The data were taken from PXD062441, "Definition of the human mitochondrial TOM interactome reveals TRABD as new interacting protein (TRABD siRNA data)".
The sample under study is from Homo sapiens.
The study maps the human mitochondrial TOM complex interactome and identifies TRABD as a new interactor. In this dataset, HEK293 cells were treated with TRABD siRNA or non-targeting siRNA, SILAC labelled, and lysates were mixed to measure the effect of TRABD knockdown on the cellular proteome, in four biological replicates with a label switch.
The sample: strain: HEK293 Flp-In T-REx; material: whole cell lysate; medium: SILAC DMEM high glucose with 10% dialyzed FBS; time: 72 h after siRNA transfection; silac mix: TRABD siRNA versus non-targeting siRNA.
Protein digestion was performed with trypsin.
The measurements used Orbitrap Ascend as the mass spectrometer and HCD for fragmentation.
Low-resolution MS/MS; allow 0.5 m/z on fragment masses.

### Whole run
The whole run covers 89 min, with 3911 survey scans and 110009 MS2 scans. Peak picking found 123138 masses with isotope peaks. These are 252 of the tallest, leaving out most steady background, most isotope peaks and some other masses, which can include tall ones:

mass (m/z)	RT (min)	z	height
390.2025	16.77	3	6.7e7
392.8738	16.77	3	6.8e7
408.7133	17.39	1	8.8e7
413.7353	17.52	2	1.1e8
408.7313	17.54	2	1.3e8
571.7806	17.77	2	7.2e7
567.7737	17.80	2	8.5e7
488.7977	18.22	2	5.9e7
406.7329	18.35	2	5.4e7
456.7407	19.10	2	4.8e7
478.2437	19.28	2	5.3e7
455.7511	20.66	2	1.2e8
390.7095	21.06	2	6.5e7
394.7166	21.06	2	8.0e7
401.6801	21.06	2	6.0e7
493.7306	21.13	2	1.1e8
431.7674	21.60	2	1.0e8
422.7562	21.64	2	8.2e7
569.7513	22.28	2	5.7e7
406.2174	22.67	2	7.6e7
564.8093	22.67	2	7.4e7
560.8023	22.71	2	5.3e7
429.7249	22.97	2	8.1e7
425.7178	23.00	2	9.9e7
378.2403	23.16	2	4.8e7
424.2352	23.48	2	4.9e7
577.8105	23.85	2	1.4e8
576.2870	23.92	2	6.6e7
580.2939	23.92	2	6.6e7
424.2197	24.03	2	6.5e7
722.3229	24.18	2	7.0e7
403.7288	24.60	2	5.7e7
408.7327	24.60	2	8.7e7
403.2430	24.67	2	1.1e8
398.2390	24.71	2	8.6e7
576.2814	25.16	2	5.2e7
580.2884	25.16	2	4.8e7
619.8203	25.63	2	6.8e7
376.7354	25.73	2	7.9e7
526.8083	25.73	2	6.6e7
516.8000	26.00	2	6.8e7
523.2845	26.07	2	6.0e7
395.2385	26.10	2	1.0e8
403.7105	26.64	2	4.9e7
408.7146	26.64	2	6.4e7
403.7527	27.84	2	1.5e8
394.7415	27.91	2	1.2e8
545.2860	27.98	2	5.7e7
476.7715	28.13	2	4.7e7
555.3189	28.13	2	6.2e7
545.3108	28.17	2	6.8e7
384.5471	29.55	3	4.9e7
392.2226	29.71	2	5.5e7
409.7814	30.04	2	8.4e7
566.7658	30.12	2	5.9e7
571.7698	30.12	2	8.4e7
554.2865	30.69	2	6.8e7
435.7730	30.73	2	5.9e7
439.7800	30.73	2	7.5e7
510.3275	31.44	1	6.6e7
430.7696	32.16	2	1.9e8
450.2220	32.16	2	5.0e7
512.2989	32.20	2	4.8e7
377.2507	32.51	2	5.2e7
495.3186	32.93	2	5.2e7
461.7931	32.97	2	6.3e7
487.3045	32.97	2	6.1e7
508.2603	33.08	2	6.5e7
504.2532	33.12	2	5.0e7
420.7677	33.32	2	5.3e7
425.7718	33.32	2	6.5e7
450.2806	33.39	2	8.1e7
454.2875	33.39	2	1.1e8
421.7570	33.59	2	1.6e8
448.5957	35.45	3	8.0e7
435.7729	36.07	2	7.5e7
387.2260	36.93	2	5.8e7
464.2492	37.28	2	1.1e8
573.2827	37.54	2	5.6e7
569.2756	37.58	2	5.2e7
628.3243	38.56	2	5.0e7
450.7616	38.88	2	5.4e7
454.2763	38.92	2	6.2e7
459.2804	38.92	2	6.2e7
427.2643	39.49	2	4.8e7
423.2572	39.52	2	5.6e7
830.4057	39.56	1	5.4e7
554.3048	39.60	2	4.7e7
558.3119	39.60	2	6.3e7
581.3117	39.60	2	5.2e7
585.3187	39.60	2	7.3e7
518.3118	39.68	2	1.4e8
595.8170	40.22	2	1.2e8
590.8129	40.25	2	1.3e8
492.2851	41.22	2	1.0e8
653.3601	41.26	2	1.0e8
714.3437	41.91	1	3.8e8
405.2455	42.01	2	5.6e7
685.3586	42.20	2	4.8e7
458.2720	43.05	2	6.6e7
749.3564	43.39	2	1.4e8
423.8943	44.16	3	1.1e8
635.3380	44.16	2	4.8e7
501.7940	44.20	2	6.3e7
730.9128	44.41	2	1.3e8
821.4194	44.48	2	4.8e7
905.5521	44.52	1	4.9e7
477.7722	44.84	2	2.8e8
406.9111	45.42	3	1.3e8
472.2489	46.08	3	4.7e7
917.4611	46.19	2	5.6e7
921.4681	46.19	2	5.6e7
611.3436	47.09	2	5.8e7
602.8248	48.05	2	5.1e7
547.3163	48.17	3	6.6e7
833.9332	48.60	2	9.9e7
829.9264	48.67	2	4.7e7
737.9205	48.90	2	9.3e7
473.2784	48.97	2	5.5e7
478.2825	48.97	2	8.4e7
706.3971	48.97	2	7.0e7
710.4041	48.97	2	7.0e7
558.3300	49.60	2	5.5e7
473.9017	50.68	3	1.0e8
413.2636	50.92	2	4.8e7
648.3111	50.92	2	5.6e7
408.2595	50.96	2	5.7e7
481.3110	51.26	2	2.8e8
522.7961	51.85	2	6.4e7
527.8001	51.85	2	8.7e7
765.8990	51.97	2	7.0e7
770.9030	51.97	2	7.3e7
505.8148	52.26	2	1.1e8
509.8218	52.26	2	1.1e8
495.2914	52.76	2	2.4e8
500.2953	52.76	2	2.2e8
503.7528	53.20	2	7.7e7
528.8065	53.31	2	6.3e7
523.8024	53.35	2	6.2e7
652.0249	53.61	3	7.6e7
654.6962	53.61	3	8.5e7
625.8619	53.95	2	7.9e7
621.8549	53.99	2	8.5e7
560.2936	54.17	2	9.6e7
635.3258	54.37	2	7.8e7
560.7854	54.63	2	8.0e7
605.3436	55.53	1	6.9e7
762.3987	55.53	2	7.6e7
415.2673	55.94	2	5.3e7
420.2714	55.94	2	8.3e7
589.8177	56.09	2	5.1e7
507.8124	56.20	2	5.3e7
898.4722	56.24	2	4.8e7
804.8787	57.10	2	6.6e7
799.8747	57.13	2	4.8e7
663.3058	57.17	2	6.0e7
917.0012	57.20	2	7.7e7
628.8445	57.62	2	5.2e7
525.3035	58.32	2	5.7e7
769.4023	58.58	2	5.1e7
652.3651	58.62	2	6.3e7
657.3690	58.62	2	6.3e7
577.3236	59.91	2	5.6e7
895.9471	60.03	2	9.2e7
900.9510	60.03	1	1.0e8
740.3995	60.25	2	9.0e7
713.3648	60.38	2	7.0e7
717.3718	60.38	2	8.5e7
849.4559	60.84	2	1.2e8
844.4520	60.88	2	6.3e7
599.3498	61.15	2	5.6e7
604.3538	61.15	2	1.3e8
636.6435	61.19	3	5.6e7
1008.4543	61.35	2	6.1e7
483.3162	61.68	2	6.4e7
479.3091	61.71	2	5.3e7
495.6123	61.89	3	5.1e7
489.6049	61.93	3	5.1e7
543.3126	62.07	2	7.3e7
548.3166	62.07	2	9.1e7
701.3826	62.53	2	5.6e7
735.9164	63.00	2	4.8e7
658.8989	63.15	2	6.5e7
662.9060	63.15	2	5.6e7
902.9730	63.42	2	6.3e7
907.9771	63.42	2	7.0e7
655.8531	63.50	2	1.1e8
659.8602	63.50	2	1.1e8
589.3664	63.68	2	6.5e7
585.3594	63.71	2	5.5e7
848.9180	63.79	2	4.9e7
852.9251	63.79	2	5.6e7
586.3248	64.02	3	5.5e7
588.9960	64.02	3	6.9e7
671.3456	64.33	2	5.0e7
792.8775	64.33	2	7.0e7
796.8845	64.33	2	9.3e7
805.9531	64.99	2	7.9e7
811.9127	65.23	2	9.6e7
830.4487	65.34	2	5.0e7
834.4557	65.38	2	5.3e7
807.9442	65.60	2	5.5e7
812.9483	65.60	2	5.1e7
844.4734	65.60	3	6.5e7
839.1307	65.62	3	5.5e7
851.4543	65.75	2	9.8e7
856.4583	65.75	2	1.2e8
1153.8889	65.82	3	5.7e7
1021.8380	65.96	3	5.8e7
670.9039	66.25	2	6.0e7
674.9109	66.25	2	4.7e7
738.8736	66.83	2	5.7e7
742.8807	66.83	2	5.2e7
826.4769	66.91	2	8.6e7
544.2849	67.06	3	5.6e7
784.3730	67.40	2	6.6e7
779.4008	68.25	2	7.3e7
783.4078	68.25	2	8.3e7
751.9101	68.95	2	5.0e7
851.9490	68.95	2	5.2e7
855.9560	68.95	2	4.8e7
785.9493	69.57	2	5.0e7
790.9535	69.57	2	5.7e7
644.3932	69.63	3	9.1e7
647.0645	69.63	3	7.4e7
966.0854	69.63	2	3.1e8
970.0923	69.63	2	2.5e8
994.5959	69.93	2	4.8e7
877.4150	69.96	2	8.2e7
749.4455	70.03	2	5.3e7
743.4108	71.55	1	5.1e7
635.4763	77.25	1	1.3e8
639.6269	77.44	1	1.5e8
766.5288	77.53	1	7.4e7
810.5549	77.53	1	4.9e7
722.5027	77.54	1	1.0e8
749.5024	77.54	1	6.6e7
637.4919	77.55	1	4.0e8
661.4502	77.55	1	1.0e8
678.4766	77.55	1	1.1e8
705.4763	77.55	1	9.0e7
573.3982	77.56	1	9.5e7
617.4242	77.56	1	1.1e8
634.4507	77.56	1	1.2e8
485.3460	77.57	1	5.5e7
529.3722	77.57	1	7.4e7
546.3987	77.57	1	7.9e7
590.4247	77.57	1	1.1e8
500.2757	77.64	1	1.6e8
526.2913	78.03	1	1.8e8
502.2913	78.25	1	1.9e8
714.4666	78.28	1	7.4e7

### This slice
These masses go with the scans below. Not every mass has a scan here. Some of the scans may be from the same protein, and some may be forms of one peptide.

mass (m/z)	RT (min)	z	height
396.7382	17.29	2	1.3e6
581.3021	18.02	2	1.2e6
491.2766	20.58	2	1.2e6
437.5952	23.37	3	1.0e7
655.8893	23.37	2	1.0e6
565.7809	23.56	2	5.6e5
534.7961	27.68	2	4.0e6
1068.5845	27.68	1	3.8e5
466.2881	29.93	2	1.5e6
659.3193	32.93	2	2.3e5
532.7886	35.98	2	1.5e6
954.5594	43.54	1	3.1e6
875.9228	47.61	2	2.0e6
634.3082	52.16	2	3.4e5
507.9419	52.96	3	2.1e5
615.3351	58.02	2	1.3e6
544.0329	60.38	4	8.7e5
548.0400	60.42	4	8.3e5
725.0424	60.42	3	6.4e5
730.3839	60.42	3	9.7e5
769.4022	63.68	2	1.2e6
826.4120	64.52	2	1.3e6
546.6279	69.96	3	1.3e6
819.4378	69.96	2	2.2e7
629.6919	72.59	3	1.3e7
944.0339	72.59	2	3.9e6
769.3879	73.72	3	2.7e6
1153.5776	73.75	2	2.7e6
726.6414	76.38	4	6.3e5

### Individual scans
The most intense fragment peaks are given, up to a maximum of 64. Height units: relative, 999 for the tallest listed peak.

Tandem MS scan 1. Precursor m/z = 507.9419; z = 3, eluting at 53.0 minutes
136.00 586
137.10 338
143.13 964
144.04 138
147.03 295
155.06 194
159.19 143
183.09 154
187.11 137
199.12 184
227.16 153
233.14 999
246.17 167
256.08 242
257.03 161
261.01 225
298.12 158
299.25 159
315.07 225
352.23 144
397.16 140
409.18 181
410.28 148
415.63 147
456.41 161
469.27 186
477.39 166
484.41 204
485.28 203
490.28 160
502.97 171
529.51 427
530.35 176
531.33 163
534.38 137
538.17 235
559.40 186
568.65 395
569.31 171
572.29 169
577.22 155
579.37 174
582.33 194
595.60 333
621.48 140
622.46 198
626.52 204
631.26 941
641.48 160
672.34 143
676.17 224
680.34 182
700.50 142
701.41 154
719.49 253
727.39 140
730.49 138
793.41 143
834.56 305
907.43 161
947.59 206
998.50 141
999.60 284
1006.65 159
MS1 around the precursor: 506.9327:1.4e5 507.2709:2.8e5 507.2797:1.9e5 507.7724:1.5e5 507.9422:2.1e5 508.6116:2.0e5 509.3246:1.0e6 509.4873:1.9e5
What it could be: {"FIADQLDHLNVTK[Label:13C(6)15N(2)]": 0.99}
From: Large ribosomal subunit protein mL63 (MRPL57, Q9BQC6)
Annotated peaks:
| m/z | ion |
|---|---|
| 155.06 | y1 |
| 256.08 | y2 |
| 469.27 | y4 |
| 582.33 | y5 |
| 719.49 | y6 |
| 834.56 | y7 |
| 947.59 | y8 |
| 538.17 | y9(2+) |
| 595.60 | y10(2+) |
| 631.26 | y11(2+) |
| 261.01 | b2 |
| 233.14 | a2 |

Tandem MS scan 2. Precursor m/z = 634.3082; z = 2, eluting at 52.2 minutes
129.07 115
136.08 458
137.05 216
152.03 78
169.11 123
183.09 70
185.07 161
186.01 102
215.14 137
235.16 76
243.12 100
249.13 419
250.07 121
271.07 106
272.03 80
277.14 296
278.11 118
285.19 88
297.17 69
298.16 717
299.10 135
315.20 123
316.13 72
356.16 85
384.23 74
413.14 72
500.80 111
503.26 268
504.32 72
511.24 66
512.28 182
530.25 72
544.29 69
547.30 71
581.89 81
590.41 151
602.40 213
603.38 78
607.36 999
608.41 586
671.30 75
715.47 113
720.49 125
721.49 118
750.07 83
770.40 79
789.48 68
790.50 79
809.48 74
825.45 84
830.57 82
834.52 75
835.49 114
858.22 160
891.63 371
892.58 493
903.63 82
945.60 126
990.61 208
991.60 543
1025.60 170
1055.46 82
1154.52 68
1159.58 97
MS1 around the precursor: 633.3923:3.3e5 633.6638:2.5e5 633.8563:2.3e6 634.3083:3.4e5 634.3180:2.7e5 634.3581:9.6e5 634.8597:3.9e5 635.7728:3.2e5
What it could be: {"LEAESMGFFTK[Label:13C(6)15N(2)]": 0.98}
From: DCN1-like protein 5 (DCUN1D5, Q9BTE7)
Annotated peaks:
| m/z | ion |
|---|---|
| 607.36 | y5 |
| 825.45 | y7 |
| 413.14 | y7(2+) |
| 1025.60 | y9 |
| 1154.52 | y10 |
| 243.12 | b2 |
| 530.25 | b5 |
| 297.17 | b3-NH3 |
| 512.28 | b5-H2O |
| 215.14 | a2 |

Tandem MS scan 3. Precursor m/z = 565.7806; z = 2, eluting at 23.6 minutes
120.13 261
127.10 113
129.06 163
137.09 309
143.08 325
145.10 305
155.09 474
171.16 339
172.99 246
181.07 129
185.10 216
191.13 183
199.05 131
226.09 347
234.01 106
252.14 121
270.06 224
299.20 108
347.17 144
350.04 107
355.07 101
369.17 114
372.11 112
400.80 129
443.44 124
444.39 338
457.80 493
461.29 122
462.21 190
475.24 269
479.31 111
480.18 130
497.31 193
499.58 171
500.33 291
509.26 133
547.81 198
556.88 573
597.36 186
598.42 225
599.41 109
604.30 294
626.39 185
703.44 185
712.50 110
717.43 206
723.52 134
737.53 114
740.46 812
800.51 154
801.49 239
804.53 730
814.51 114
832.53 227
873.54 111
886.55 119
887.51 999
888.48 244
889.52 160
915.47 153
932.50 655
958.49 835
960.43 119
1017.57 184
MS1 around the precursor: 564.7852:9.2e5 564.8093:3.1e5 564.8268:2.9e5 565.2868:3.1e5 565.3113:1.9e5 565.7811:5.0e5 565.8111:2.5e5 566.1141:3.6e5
What it could be: {"ATAFNEQVDK[Label:13C(6)15N(2)]": 0.99}
From: Replication protein A 70 kDa DNA-binding subunit (RPA1, P27694)
Annotated peaks:
| m/z | ion |
|---|---|
| 155.09 | y1 |
| 270.06 | y2 |
| 369.17 | y3 |
| 497.31 | y4 |
| 626.39 | y5 |
| 740.46 | y6 |
| 887.51 | y7 |
| 444.39 | y7(2+) |
| 958.49 | y8 |
| 172.99 | b2 |
| 137.09 | y1-H2O |
| 252.14 | y2-H2O |
| 479.31 | y4-H2O |
| 226.09 | b3-H2O |
| 145.10 | a2 |
| 480.18 | y4-NH3 or y8(2+) |
| 556.88 | parent-H2O(2+) |
| 120.13 | imm F |
| 888.48 | y7 isotope |

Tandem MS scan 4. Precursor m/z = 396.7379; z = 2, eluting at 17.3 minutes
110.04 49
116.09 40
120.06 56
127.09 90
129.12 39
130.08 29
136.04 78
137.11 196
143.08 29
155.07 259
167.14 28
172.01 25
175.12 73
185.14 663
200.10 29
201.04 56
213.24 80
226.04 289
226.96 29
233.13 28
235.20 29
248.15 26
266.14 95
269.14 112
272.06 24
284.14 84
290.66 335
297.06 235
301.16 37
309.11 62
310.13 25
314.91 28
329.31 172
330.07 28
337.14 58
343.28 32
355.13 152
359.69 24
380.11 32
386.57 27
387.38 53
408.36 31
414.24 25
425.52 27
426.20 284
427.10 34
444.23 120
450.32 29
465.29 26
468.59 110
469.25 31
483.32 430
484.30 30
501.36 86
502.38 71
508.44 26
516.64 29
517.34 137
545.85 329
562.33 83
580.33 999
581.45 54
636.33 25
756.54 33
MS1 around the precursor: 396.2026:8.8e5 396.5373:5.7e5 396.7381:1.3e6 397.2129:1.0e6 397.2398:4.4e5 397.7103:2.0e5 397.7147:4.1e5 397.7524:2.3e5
What it could be: {"VIPGAAEK[Label:13C(6)15N(2)]": 0.99}
From: Septin-2 (SEPTIN2, Q15019)
Annotated peaks:
| m/z | ion |
|---|---|
| 155.07 | y1 |
| 284.14 | y2 |
| 355.13 | y3 |
| 426.20 | y4 |
| 483.32 | y5 |
| 580.33 | y6 |
| 290.66 | y6(2+) |
| 213.24 | b2 |
| 137.11 | y1-H2O |
| 266.14 | y2-H2O |
| 337.14 | y3-H2O |
| 465.29 | y5-H2O |
| 562.33 | y6-H2O |
| 185.14 | a2 |
| 427.10 | y4 isotope |
| 484.30 | y5 isotope |
| 581.45 | y6 isotope |

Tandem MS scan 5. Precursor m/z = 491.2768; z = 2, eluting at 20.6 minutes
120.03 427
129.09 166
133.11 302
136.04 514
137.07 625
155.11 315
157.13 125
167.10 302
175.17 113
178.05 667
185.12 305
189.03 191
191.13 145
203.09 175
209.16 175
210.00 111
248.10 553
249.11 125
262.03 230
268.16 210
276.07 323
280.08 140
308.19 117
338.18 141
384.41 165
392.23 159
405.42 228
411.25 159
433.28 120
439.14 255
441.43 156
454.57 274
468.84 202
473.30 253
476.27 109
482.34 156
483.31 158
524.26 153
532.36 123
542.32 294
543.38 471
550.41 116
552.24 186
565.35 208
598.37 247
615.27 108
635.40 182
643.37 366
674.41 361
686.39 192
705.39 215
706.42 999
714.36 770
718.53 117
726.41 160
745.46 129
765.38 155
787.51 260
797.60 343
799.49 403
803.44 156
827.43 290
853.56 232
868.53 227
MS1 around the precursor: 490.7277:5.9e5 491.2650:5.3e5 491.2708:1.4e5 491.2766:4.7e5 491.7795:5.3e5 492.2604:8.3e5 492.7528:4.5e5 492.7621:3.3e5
What it could be: {"R[Label:13C(6)15N(4)]EAFEAIK[Label:13C(6)15N(2)]": 0.99}
From: Large ribosomal subunit protein mL63 (MRPL57, Q9BQC6)
Annotated peaks:
| m/z | ion |
|---|---|
| 155.11 | y1 |
| 615.27 | y5 |
| 308.19 | y5(2+) |
| 686.39 | y6 |
| 643.37 | b5 |
| 714.36 | b6 |
| 827.43 | b7 |
| 137.07 | y1-H2O |
| 598.37 | y5-NH3 |
| 268.16 | y2 or a2 |
| 482.34 | parent-H2O(2+) |
| 120.03 | imm F |

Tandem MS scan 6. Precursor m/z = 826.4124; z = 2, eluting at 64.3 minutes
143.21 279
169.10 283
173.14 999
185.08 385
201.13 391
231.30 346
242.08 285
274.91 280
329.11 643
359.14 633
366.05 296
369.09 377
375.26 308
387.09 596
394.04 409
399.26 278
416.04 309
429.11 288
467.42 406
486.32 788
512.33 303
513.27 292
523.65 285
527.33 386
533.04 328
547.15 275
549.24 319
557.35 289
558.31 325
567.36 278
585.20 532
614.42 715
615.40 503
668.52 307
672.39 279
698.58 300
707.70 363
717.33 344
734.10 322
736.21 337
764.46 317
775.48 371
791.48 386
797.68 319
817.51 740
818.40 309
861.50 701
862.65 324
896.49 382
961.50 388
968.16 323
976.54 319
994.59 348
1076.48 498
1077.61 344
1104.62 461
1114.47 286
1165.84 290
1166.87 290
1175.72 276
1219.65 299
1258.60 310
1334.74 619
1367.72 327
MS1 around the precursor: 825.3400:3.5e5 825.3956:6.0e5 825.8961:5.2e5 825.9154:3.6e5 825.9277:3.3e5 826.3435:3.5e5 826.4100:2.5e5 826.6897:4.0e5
What it could be: {"FGIDDQDYLVSLTR[Label:13C(6)15N(4)]": 0.99}
From: Phosphatidylinositol 5-phosphate 4-kinase type-2 gamma (PIP4K2C, Q8TBX8)
Annotated peaks:
| m/z | ion |
|---|---|
| 185.08 | y1 |
| 399.26 | y3 |
| 486.32 | y4 |
| 585.20 | y5 |
| 698.58 | y6 |
| 861.50 | y7 |
| 976.54 | y8 |
| 1104.62 | y9 |
| 1219.65 | y10 |
| 1334.74 | y11 |
| 791.48 | b7 |
| 567.36 | y5-H2O |
| 817.51 | parent-H2O(2+) |
| 862.65 | y7 isotope |

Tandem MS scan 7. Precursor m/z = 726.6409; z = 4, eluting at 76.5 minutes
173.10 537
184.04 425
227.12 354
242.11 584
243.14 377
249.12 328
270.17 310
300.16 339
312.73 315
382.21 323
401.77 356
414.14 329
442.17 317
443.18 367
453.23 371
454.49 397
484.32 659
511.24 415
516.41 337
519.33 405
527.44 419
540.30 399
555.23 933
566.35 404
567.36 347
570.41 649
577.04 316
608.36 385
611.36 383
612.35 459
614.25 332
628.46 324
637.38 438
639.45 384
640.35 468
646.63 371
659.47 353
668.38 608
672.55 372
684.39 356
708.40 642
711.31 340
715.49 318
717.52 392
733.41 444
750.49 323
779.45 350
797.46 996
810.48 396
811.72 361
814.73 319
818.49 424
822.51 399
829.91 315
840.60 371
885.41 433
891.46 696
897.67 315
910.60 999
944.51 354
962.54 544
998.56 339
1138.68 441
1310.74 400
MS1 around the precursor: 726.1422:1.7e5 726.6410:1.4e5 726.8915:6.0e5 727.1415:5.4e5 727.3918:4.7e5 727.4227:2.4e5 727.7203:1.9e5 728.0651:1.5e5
What it could be: {"VGATAAVYSAAILEYLTAEVLELAGNASK[Label:13C(6)15N(2)]": 0.90}
From: Histone H2A.Z (H2AZ1, P0C0S5) (or a close relative)
Annotated peaks:
| m/z | ion |
|---|---|
| 242.11 | y2 |
| 484.32 | y5 |
| 555.23 | y6 |
| 668.38 | y7 |
| 797.46 | y8 |
| 910.60 | y9 |
| 1138.68 | y11 |
| 1310.74 | y13 |
| 570.41 | b7 |
| 733.41 | b8 |
| 891.46 | b10 |
| 962.54 | b11 |
| 659.47 | b14(2+) |

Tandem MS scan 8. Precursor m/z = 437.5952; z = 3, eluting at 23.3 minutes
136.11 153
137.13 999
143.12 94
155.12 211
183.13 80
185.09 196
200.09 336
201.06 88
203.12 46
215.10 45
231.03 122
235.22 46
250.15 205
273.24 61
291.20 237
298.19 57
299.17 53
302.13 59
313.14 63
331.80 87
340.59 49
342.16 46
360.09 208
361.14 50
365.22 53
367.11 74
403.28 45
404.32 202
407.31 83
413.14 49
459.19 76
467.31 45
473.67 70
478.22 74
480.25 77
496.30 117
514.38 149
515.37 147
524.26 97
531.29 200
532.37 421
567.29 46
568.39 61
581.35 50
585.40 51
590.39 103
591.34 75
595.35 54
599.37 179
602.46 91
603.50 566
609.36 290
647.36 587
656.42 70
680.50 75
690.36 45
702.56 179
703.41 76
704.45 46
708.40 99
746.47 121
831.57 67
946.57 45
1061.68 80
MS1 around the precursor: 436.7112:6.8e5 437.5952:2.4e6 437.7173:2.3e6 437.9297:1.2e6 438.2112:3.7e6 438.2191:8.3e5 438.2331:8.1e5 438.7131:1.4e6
What it could be: {"LK[Label:13C(6)15N(2)]DDEVAQLK[Label:13C(6)15N(2)]K[Label:13C(6)15N(2)]": 0.99}
From: L-lactate dehydrogenase B chain (LDHB, P07195)
Annotated peaks:
| m/z | ion |
|---|---|
| 155.12 | y1 |
| 291.20 | y2 |
| 404.32 | y3 |
| 532.37 | y4 |
| 603.50 | y5 |
| 302.13 | y5(2+) |
| 702.56 | y6 |
| 831.57 | y7 |
| 946.57 | y8 |
| 1061.68 | y9 |
| 531.29 | y9(2+) |
| 599.37 | y10(2+) |
| 250.15 | b2 |
| 365.22 | b3 |
| 183.13 | b3(2+) |
| 480.25 | b4 |
| 609.36 | b5 |
| 708.40 | b6 |
| 137.13 | y1-H2O |
| 273.24 | y2-H2O |
| 514.38 | y4-H2O |
| 407.31 | y7-H2O(2+) |
| 590.39 | y10-H2O(2+) |
| 690.36 | b6-H2O |
| 703.41 | y6 isotope |

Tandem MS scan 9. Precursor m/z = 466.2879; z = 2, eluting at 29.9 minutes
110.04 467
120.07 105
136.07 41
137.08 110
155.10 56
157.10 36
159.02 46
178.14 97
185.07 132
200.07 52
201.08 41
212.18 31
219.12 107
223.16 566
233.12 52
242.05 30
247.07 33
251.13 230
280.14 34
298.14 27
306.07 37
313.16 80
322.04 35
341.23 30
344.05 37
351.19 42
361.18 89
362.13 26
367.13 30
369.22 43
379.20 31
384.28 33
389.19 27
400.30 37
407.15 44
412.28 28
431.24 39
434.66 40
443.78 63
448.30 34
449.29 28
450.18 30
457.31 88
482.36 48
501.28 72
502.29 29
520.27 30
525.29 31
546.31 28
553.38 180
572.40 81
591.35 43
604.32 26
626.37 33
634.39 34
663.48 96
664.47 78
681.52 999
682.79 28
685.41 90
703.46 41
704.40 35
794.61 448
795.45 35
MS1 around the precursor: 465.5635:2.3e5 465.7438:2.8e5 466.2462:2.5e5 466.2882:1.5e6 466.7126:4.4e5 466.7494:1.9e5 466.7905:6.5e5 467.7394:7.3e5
What it could be: {"HIQALAIR[Label:13C(6)15N(4)]": 0.99}
From: Insulin-degrading enzyme (IDE, P14735)
Annotated peaks:
| m/z | ion |
|---|---|
| 185.07 | y1 |
| 298.14 | y2 |
| 369.22 | y3 |
| 482.36 | y4 |
| 553.38 | y5 |
| 681.52 | y6 |
| 794.61 | y7 |
| 251.13 | b2 |
| 379.20 | b3 |
| 450.18 | b4 |
| 634.39 | b6 |
| 663.48 | y6-H2O |
| 233.12 | b2-H2O |
| 361.18 | b3-H2O |
| 546.31 | b5-NH3 |
| 223.16 | a2 |
| 457.31 | parent-H2O(2+) |
| 795.45 | y7 isotope |

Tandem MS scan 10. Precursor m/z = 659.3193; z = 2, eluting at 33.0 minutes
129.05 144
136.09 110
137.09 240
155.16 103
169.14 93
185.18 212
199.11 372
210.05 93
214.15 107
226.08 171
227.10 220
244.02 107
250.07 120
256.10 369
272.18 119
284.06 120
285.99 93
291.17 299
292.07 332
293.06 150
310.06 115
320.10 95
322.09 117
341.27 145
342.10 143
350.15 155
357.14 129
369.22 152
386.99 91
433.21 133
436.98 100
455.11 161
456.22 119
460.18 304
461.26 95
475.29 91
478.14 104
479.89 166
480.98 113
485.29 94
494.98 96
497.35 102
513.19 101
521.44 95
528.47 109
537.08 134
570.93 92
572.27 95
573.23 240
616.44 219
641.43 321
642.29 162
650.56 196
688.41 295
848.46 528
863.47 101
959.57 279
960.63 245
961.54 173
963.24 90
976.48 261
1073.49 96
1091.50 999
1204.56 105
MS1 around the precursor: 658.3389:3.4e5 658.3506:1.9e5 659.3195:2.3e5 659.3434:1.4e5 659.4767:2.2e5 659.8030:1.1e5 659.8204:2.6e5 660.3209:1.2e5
What it could be: {"LLDQC[Carbamidomethyl]DLSTSR[Label:13C(6)15N(4)]": 0.99}
From: BTB/POZ domain-containing protein KCTD3 (KCTD3, Q9Y597)
Annotated peaks:
| m/z | ion |
|---|---|
| 185.18 | y1 |
| 272.18 | y2 |
| 460.18 | y4 |
| 573.23 | y5 |
| 688.41 | y6 |
| 848.46 | y7 |
| 976.48 | y8 |
| 1091.50 | y9 |
| 1204.56 | y10 |
| 227.10 | b2 |
| 1073.49 | y9-H2O |
| 199.11 | a2 |
| 650.56 | parent-H2O(2+) |
| 461.26 | y4 isotope |

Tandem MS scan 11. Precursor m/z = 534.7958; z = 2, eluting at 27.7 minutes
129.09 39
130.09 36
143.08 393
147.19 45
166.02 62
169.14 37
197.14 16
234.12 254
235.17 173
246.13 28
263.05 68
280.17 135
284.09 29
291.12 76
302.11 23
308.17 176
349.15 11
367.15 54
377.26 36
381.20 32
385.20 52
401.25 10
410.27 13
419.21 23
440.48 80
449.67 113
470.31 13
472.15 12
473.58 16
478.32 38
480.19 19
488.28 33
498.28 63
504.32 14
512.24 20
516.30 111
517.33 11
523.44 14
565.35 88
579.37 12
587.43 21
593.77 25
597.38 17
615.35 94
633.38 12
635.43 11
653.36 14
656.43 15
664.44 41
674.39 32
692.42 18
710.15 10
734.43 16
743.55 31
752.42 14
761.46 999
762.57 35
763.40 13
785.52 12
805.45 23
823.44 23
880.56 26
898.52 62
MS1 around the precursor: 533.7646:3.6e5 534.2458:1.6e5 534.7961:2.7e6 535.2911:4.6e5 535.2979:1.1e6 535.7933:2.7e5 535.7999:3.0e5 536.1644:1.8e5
What it could be: {"[Carbamidomethyl]-IHPVSTMVK": 0.85}
From: L-lactate dehydrogenase B chain (LDHB, P07195)
Annotated peaks:
| m/z | ion |
|---|---|
| 147.19 | y1 |
| 246.13 | y2 |
| 478.32 | y4 |
| 565.35 | y5 |
| 761.46 | y7 |
| 898.52 | y8 |
| 449.67 | y8(2+) |
| 308.17 | b2 |
| 504.32 | b4 |
| 692.42 | b6 |
| 823.44 | b7 |
| 129.09 | y1-H2O |
| 743.55 | y7-H2O |
| 880.56 | y8-H2O |
| 674.39 | b6-H2O |
| 805.45 | b7-H2O |
| 143.08 | a1 |
| 280.17 | a2 |
| 762.57 | y7 isotope |

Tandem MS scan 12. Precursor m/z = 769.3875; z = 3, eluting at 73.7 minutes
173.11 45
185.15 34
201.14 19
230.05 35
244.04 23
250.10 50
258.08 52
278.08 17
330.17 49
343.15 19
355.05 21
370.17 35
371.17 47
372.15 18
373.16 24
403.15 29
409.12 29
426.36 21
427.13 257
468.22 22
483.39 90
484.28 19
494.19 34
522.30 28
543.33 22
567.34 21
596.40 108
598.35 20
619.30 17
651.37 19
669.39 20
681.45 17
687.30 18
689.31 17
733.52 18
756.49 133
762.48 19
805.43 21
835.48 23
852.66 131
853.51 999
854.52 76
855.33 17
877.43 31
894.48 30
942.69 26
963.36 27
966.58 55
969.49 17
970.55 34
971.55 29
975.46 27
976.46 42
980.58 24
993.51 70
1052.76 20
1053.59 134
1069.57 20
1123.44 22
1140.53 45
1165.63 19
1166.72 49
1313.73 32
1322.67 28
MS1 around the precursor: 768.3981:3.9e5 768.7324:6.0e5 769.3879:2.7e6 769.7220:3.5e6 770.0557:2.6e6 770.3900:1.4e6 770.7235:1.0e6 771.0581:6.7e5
What it could be: {"GMYGIENEVFLSLPC[Carbamidomethyl]ILNAR[Label:13C(6)15N(4)]": 0.99}
From: L-lactate dehydrogenase B chain (LDHB, P07195)
Annotated peaks:
| m/z | ion |
|---|---|
| 185.15 | y1 |
| 370.17 | y3 |
| 483.39 | y4 |
| 596.40 | y5 |
| 756.49 | y6 |
| 853.51 | y7 |
| 427.13 | y7(2+) |
| 966.58 | y8 |
| 1053.59 | y9 |
| 1166.72 | y10 |
| 1313.73 | y11 |
| 409.12 | b4 |
| 522.30 | b5 |
| 894.48 | b8 |
| 993.51 | b9 |
| 1140.53 | b10 |
| 835.48 | y7-H2O |
| 877.43 | b8-NH3 |
| 975.46 | b9-H2O |
| 976.46 | b9-NH3 |
| 1322.67 | b12-H2O |
| 484.28 | y4 isotope |
| 854.52 | y7 isotope |

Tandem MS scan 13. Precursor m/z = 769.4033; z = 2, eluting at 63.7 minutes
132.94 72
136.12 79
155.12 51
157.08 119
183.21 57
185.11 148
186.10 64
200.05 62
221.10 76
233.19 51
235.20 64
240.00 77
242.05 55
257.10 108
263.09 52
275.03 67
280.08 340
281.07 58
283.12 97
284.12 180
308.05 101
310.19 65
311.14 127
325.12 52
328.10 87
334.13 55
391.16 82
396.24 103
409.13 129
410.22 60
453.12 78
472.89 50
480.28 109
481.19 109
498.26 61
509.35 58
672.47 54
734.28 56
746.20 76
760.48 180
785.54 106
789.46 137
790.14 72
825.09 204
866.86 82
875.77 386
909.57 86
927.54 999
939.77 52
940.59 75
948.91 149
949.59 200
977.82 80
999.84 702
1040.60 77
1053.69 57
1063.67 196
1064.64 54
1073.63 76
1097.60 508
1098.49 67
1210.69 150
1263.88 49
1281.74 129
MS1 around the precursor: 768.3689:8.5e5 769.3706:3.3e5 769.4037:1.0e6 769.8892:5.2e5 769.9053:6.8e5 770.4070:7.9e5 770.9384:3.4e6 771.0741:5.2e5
What it could be: {"QGAAIGIPYFTAYR[Label:13C(6)15N(4)]": 0.99}
From: Quinone oxidoreductase (CRYZ, Q08257)
Annotated peaks:
| m/z | ion |
|---|---|
| 185.11 | y1 |
| 927.54 | y7 |
| 1040.60 | y8 |
| 1097.60 | y9 |
| 1210.69 | y10 |
| 1281.74 | y11 |
| 186.10 | b2 |
| 257.10 | b3 |
| 328.10 | b4 |
| 498.26 | b6 |
| 909.57 | y7-H2O |
| 240.00 | b3-NH3 |
| 310.19 | b4-H2O |
| 311.14 | b4-NH3 |
| 480.28 | b6-H2O |
| 760.48 | parent-H2O(2+) |
| 136.12 | imm Y |
| 1098.49 | y9 isotope |

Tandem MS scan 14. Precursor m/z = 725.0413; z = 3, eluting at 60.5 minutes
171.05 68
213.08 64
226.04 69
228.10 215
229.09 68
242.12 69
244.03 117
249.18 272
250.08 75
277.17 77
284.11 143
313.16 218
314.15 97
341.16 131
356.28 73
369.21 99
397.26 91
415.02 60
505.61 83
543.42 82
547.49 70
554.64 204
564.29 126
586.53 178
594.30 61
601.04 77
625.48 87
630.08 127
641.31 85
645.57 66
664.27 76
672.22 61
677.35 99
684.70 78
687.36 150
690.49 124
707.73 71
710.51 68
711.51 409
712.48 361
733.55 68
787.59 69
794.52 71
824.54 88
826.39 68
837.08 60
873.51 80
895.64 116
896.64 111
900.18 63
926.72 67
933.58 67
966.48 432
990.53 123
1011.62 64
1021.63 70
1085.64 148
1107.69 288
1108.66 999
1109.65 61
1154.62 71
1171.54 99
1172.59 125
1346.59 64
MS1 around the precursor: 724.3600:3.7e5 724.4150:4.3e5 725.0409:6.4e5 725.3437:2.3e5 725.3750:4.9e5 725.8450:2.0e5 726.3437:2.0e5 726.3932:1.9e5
What it could be: {"LKGEMMDLQHGSLFLQTPK": 0.99}
From: L-lactate dehydrogenase B chain (LDHB, P07195)
Annotated peaks:
| m/z | ion |
|---|---|
| 244.03 | y2 |
| 586.53 | y5 |
| 733.55 | y6 |
| 933.58 | y8 |
| 990.53 | y9 |
| 564.29 | y10(2+) |
| 873.51 | y15(2+) |
| 966.48 | y17(2+) |
| 242.12 | b2 |
| 690.49 | b6 |
| 664.27 | b12(2+) |
| 794.52 | b14(2+) |
| 1021.63 | y18-H2O(2+) |

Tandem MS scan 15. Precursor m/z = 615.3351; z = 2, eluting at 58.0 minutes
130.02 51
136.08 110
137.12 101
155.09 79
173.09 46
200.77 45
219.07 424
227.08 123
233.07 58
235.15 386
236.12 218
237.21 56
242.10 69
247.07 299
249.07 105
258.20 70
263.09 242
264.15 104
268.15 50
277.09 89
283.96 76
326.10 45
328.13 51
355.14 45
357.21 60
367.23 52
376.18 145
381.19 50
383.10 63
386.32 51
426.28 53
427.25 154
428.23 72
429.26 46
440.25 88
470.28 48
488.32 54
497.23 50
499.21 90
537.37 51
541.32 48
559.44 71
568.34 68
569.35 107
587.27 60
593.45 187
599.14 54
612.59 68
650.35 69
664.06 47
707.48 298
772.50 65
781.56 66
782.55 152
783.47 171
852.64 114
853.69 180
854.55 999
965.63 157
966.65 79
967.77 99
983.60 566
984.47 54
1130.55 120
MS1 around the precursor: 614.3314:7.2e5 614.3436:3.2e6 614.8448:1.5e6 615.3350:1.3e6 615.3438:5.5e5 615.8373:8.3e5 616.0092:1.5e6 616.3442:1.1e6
What it could be: {"VFEFGGPEVLK[Label:13C(6)15N(2)]": 0.99}
From: Quinone oxidoreductase (CRYZ, Q08257)
Annotated peaks:
| m/z | ion |
|---|---|
| 155.09 | y1 |
| 268.15 | y2 |
| 367.23 | y3 |
| 593.45 | y5 |
| 707.48 | y7 |
| 854.55 | y8 |
| 983.60 | y9 |
| 1130.55 | y10 |
| 247.07 | b2 |
| 376.18 | b3 |
| 965.63 | y9-H2O |
| 219.07 | a2 |
| 984.47 | y9 isotope |

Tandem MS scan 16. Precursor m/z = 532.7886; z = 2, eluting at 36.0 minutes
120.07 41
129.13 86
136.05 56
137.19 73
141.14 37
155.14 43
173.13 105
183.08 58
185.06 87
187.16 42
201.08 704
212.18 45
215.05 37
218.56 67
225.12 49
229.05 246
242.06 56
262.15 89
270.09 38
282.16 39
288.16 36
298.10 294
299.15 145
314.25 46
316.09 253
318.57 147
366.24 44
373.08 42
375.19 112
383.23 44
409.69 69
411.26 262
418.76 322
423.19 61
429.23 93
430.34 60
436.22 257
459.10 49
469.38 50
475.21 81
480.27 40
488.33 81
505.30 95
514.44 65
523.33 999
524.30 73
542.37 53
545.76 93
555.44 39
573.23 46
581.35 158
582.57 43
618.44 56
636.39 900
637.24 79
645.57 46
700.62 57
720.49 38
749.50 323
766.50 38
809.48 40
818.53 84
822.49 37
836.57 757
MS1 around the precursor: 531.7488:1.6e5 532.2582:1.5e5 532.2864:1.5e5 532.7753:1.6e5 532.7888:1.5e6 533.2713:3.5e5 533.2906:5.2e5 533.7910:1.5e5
What it could be: {"DLSLLSHGGR[Label:13C(6)15N(4)]": 0.99}
From: Quinone oxidoreductase (CRYZ, Q08257)
Annotated peaks:
| m/z | ion |
|---|---|
| 185.06 | y1 |
| 242.06 | y2 |
| 436.22 | y4 |
| 523.33 | y5 |
| 262.15 | y5(2+) |
| 636.39 | y6 |
| 318.57 | y6(2+) |
| 749.50 | y7 |
| 375.19 | y7(2+) |
| 836.57 | y8 |
| 418.76 | y8(2+) |
| 475.21 | y9(2+) |
| 229.05 | b2 |
| 316.09 | b3 |
| 429.23 | b4 |
| 542.37 | b5 |
| 766.50 | b7 |
| 225.12 | y2-NH3 |
| 282.16 | y3-NH3 |
| 505.30 | y5-H2O |
| 618.44 | y6-H2O |
| 818.53 | y8-H2O |
| 298.10 | b3-H2O |
| 411.26 | b4-H2O |
| 201.08 | a2 |
| 288.16 | a3 |
| 637.24 | y6 isotope |

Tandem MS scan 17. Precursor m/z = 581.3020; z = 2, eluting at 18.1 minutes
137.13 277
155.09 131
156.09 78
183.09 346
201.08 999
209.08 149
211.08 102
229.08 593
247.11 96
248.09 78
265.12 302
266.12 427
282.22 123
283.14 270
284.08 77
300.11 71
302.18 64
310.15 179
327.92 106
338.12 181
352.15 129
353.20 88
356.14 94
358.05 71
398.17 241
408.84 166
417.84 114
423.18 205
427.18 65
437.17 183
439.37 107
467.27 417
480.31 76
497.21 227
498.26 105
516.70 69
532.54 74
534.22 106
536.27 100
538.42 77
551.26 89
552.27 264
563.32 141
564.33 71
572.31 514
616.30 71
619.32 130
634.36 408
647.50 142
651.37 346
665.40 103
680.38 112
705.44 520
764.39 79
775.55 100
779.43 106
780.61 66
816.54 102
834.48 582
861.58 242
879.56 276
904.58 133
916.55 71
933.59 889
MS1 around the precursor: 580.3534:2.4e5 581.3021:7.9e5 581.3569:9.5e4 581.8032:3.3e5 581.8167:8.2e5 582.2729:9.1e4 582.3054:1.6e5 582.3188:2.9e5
What it could be: {"EVVEAHVDQK[Label:13C(6)15N(2)]": 0.99}
From: Glutamine amidotransferase-like class 1 domain-containing protein 3, mitochondrial (GATD3, P0DPI2)
Annotated peaks:
| m/z | ion |
|---|---|
| 155.09 | y1 |
| 283.14 | y2 |
| 398.17 | y3 |
| 497.21 | y4 |
| 634.36 | y5 |
| 705.44 | y6 |
| 834.48 | y7 |
| 417.84 | y7(2+) |
| 933.59 | y8 |
| 467.27 | y8(2+) |
| 516.70 | y9(2+) |
| 229.08 | b2 |
| 665.40 | b6 |
| 764.39 | b7 |
| 879.56 | b8 |
| 137.13 | y1-H2O |
| 265.12 | y2-H2O |
| 480.31 | y4-NH3 |
| 616.30 | y5-H2O |
| 916.55 | y8-NH3 |
| 211.08 | b2-H2O |
| 310.15 | b3-H2O |
| 439.37 | b4-H2O |
| 861.58 | b8-H2O |
| 201.08 | a2 |
| 300.11 | a3 |
| 572.31 | parent-H2O(2+) |

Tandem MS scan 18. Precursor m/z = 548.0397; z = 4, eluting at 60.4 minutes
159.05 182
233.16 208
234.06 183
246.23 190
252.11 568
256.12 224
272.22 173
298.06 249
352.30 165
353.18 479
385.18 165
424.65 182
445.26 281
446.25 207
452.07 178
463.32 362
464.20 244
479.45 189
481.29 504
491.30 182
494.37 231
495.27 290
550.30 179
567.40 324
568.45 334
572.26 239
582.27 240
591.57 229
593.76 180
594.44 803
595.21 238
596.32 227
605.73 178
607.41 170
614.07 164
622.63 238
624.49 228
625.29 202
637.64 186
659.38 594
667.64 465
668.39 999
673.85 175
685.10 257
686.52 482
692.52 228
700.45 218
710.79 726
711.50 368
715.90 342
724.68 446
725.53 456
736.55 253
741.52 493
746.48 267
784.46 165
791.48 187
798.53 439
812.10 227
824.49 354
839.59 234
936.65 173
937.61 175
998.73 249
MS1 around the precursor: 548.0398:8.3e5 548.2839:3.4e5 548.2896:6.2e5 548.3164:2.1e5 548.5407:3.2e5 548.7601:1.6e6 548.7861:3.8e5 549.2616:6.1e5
What it could be: {"LK[Label:13C(6)15N(2)]GEMMDLQHGSLFLQTPK[Label:13C(6)15N(2)]": 0.99}
From: L-lactate dehydrogenase B chain (LDHB, P07195)
Annotated peaks:
| m/z | ion |
|---|---|
| 252.11 | y2 |
| 353.18 | y3 |
| 481.29 | y4 |
| 594.44 | y5 |
| 741.52 | y6 |
| 998.73 | y9 |
| 568.45 | y10(2+) |
| 746.48 | y13(2+) |
| 812.10 | y14(2+) |
| 567.40 | b5 |
| 668.39 | b12(2+) |
| 724.68 | b13(2+) |
| 798.53 | b14(2+) |
| 233.16 | b2-NH3 |
| 550.30 | b5-NH3 |

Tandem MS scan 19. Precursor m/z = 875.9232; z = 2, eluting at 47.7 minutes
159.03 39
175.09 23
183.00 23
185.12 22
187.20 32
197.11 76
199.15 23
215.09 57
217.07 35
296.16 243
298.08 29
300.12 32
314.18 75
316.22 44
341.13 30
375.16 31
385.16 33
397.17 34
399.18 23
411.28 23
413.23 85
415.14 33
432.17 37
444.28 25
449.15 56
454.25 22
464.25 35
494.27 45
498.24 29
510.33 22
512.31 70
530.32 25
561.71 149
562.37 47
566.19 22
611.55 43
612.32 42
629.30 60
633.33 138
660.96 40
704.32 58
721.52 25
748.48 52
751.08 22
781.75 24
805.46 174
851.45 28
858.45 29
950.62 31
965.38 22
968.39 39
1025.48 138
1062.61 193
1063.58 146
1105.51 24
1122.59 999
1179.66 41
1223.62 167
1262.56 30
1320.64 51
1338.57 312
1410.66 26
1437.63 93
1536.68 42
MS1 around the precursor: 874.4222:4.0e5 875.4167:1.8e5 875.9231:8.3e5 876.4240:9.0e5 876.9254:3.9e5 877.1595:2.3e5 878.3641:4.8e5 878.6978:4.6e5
What it could be: {"LTVVDTPGYGDAINC[Carbamidomethyl]R": 0.99}
From: Septin-2 (SEPTIN2, Q15019)
Annotated peaks:
| m/z | ion |
|---|---|
| 175.09 | y1 |
| 449.15 | y3 |
| 562.37 | y4 |
| 633.33 | y5 |
| 748.48 | y6 |
| 805.46 | y7 |
| 968.39 | y8 |
| 1025.48 | y9 |
| 1122.59 | y10 |
| 561.71 | y10(2+) |
| 1223.62 | y11 |
| 1338.57 | y12 |
| 1437.63 | y13 |
| 1536.68 | y14 |
| 215.09 | b2 |
| 314.18 | b3 |
| 413.23 | b4 |
| 629.30 | b6 |
| 432.17 | y3-NH3 |
| 1105.51 | y10-NH3 |
| 1320.64 | y12-H2O |
| 197.11 | b2-H2O |
| 296.16 | b3-H2O |
| 510.33 | b5-H2O |
| 187.20 | a2 |
| 385.16 | a4 |

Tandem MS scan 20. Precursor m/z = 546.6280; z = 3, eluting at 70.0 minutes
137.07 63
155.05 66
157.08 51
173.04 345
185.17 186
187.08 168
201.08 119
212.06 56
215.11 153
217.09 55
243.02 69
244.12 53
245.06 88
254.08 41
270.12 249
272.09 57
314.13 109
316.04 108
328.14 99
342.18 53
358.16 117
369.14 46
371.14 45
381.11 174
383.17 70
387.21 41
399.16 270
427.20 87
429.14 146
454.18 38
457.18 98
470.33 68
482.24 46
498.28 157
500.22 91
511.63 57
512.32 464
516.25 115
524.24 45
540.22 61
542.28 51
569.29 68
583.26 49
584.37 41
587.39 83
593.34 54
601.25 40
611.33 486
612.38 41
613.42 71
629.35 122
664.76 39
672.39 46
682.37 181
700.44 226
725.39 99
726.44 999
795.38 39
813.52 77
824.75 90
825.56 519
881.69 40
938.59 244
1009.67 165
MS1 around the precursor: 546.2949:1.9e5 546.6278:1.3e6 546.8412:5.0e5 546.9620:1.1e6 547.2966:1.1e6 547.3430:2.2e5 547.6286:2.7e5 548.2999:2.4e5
What it could be: {"SLADELALVDVLEDK[Label:13C(6)15N(2)]": 0.99}
From: L-lactate dehydrogenase B chain (LDHB, P07195)
Annotated peaks:
| m/z | ion |
|---|---|
| 155.05 | y1 |
| 270.12 | y2 |
| 399.16 | y3 |
| 512.32 | y4 |
| 611.33 | y5 |
| 726.44 | y6 |
| 825.56 | y7 |
| 938.59 | y8 |
| 1009.67 | y9 |
| 201.08 | b2 |
| 272.09 | b3 |
| 387.21 | b4 |
| 516.25 | b5 |
| 629.35 | b6 |
| 700.44 | b7 |
| 813.52 | b8 |
| 457.18 | b9(2+) |
| 593.34 | y5-H2O |
| 369.14 | b4-H2O |
| 498.28 | b5-H2O |
| 682.37 | b7-H2O |
| 173.04 | a2 |
| 612.38 | y5 isotope |

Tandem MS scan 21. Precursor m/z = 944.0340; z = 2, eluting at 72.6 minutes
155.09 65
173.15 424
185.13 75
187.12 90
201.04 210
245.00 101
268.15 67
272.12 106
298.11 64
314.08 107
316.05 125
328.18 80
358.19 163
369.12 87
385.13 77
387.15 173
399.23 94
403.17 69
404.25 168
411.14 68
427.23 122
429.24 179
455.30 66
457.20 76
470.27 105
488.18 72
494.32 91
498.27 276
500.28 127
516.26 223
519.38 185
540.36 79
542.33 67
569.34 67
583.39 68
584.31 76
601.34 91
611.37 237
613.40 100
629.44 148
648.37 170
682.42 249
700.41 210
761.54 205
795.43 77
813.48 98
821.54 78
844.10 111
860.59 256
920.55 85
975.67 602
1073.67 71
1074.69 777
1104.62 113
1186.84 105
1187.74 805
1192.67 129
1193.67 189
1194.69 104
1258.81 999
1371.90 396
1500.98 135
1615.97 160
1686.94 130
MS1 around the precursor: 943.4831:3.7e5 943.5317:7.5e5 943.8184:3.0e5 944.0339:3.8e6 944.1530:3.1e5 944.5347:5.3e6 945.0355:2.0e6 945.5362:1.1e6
Relative to scan 20, this peptide measures about 249.19 Da heavier. Shared peaks include that scan's b2, b3, b4, b5, b6, b7, b8 and y1. Moved by the same mass: that scan's y2 to 519.38 (y4 here), y3 to 648.37 (y5 here), y4 to 761.54 (y6 here), y5 to 860.59 (y7 here), y6 to 975.67 (y8 here).
What it could be: {"SLADELALVDVLEDK[Label:13C(6)15N(2)]LK[Label:13C(6)15N(2)]": 0.99}
From: L-lactate dehydrogenase B chain (LDHB, P07195)
Annotated peaks:
| m/z | ion |
|---|---|
| 155.09 | y1 |
| 268.15 | y2 |
| 404.25 | y3 |
| 519.38 | y4 |
| 648.37 | y5 |
| 761.54 | y6 |
| 860.59 | y7 |
| 975.67 | y8 |
| 1074.69 | y9 |
| 1187.74 | y10 |
| 1258.81 | y11 |
| 1371.90 | y12 |
| 1500.98 | y13 |
| 1615.97 | y14 |
| 1686.94 | y15 |
| 844.10 | y15(2+) |
| 201.04 | b2 |
| 272.12 | b3 |
| 387.15 | b4 |
| 516.26 | b5 |
| 629.44 | b6 |
| 700.41 | b7 |
| 813.48 | b8 |
| 369.12 | b4-H2O |
| 498.27 | b5-H2O |
| 611.37 | b6-H2O |
| 682.42 | b7-H2O |
| 795.43 | b8-H2O |
| 173.15 | a2 |
| 601.34 | a6 |

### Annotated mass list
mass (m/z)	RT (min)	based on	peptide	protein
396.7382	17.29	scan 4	VIPGAAEK[Label:13C(6)15N(2)]	SEPTIN2
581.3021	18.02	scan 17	EVVEAHVDQK[Label:13C(6)15N(2)]	GATD3
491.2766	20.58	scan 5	R[Label:13C(6)15N(4)]EAFEAIK[Label:13C(6)15N(2)]	MRPL57
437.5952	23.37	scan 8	LK[Label:13C(6)15N(2)]DDEVAQLK[Label:13C(6)15N(2)]K[Label:13C(6)15N(2)]	LDHB
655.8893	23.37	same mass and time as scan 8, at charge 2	LK[Label:13C(6)15N(2)]DDEVAQLK[Label:13C(6)15N(2)]K[Label:13C(6)15N(2)]	LDHB
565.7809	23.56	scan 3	ATAFNEQVDK[Label:13C(6)15N(2)]	RPA1
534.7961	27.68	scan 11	[Carbamidomethyl]-IHPVSTMVK	LDHB
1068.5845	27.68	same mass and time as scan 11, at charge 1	[Carbamidomethyl]-IHPVSTMVK	LDHB
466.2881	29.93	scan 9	HIQALAIR[Label:13C(6)15N(4)]	IDE
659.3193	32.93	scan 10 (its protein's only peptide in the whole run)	LLDQC[Carbamidomethyl]DLSTSR[Label:13C(6)15N(4)]	KCTD3 (rests on one peptide)
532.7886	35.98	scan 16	DLSLLSHGGR[Label:13C(6)15N(4)]	CRYZ
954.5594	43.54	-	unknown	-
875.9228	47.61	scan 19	LTVVDTPGYGDAINC[Carbamidomethyl]R	SEPTIN2
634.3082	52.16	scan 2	LEAESMGFFTK[Label:13C(6)15N(2)]	DCUN1D5
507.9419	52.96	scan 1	FIADQLDHLNVTK[Label:13C(6)15N(2)]	MRPL57
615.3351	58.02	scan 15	VFEFGGPEVLK[Label:13C(6)15N(2)]	CRYZ
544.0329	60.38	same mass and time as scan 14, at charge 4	LKGEMMDLQHGSLFLQTPK	LDHB
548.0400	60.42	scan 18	LK[Label:13C(6)15N(2)]GEMMDLQHGSLFLQTPK[Label:13C(6)15N(2)]	LDHB
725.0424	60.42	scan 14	LKGEMMDLQHGSLFLQTPK	LDHB
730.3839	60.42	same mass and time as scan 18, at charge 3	LK[Label:13C(6)15N(2)]GEMMDLQHGSLFLQTPK[Label:13C(6)15N(2)]	LDHB
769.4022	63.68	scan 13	QGAAIGIPYFTAYR[Label:13C(6)15N(4)]	CRYZ
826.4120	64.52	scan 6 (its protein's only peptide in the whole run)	FGIDDQDYLVSLTR[Label:13C(6)15N(4)]	PIP4K2C (rests on one peptide)
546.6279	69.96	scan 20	SLADELALVDVLEDK[Label:13C(6)15N(2)]	LDHB
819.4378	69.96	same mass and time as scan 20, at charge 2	SLADELALVDVLEDK[Label:13C(6)15N(2)]	LDHB
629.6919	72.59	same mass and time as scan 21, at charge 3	SLADELALVDVLEDK[Label:13C(6)15N(2)]LK[Label:13C(6)15N(2)]	LDHB
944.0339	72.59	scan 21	SLADELALVDVLEDK[Label:13C(6)15N(2)]LK[Label:13C(6)15N(2)]	LDHB
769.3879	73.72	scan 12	GMYGIENEVFLSLPC[Carbamidomethyl]ILNAR[Label:13C(6)15N(4)]	LDHB
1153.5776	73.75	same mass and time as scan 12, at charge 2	GMYGIENEVFLSLPC[Carbamidomethyl]ILNAR[Label:13C(6)15N(4)]	LDHB
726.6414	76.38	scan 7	VGATAAVYSAAILEYLTAEVLELAGNASK[Label:13C(6)15N(2)]	H2AZ1 (or a close relative)

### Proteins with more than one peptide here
- Scans 1 and 5: 2 peptides of Large ribosomal subunit protein mL63 (MRPL57, Q9BQC6). These scans cover residues 68-75 and 87-99 of its 102 residues.
- Scans 4 and 19: 2 peptides of Septin-2 (SEPTIN2, Q15019). These scans cover residues 67-74 and 97-112 of its 361 residues.
- Scans 8, 11, 12, 14, 18, 20 and 21: 6 peptides of L-lactate dehydrogenase B chain (LDHB, P07195). These scans cover residues 44-77, 271-299 and 309-319 of its 334 residues.
- Scans 13, 15 and 16: 3 peptides of Quinone oxidoreductase (CRYZ, Q08257). These scans cover residues 13-23, 125-138 and 233-242 of its 329 residues.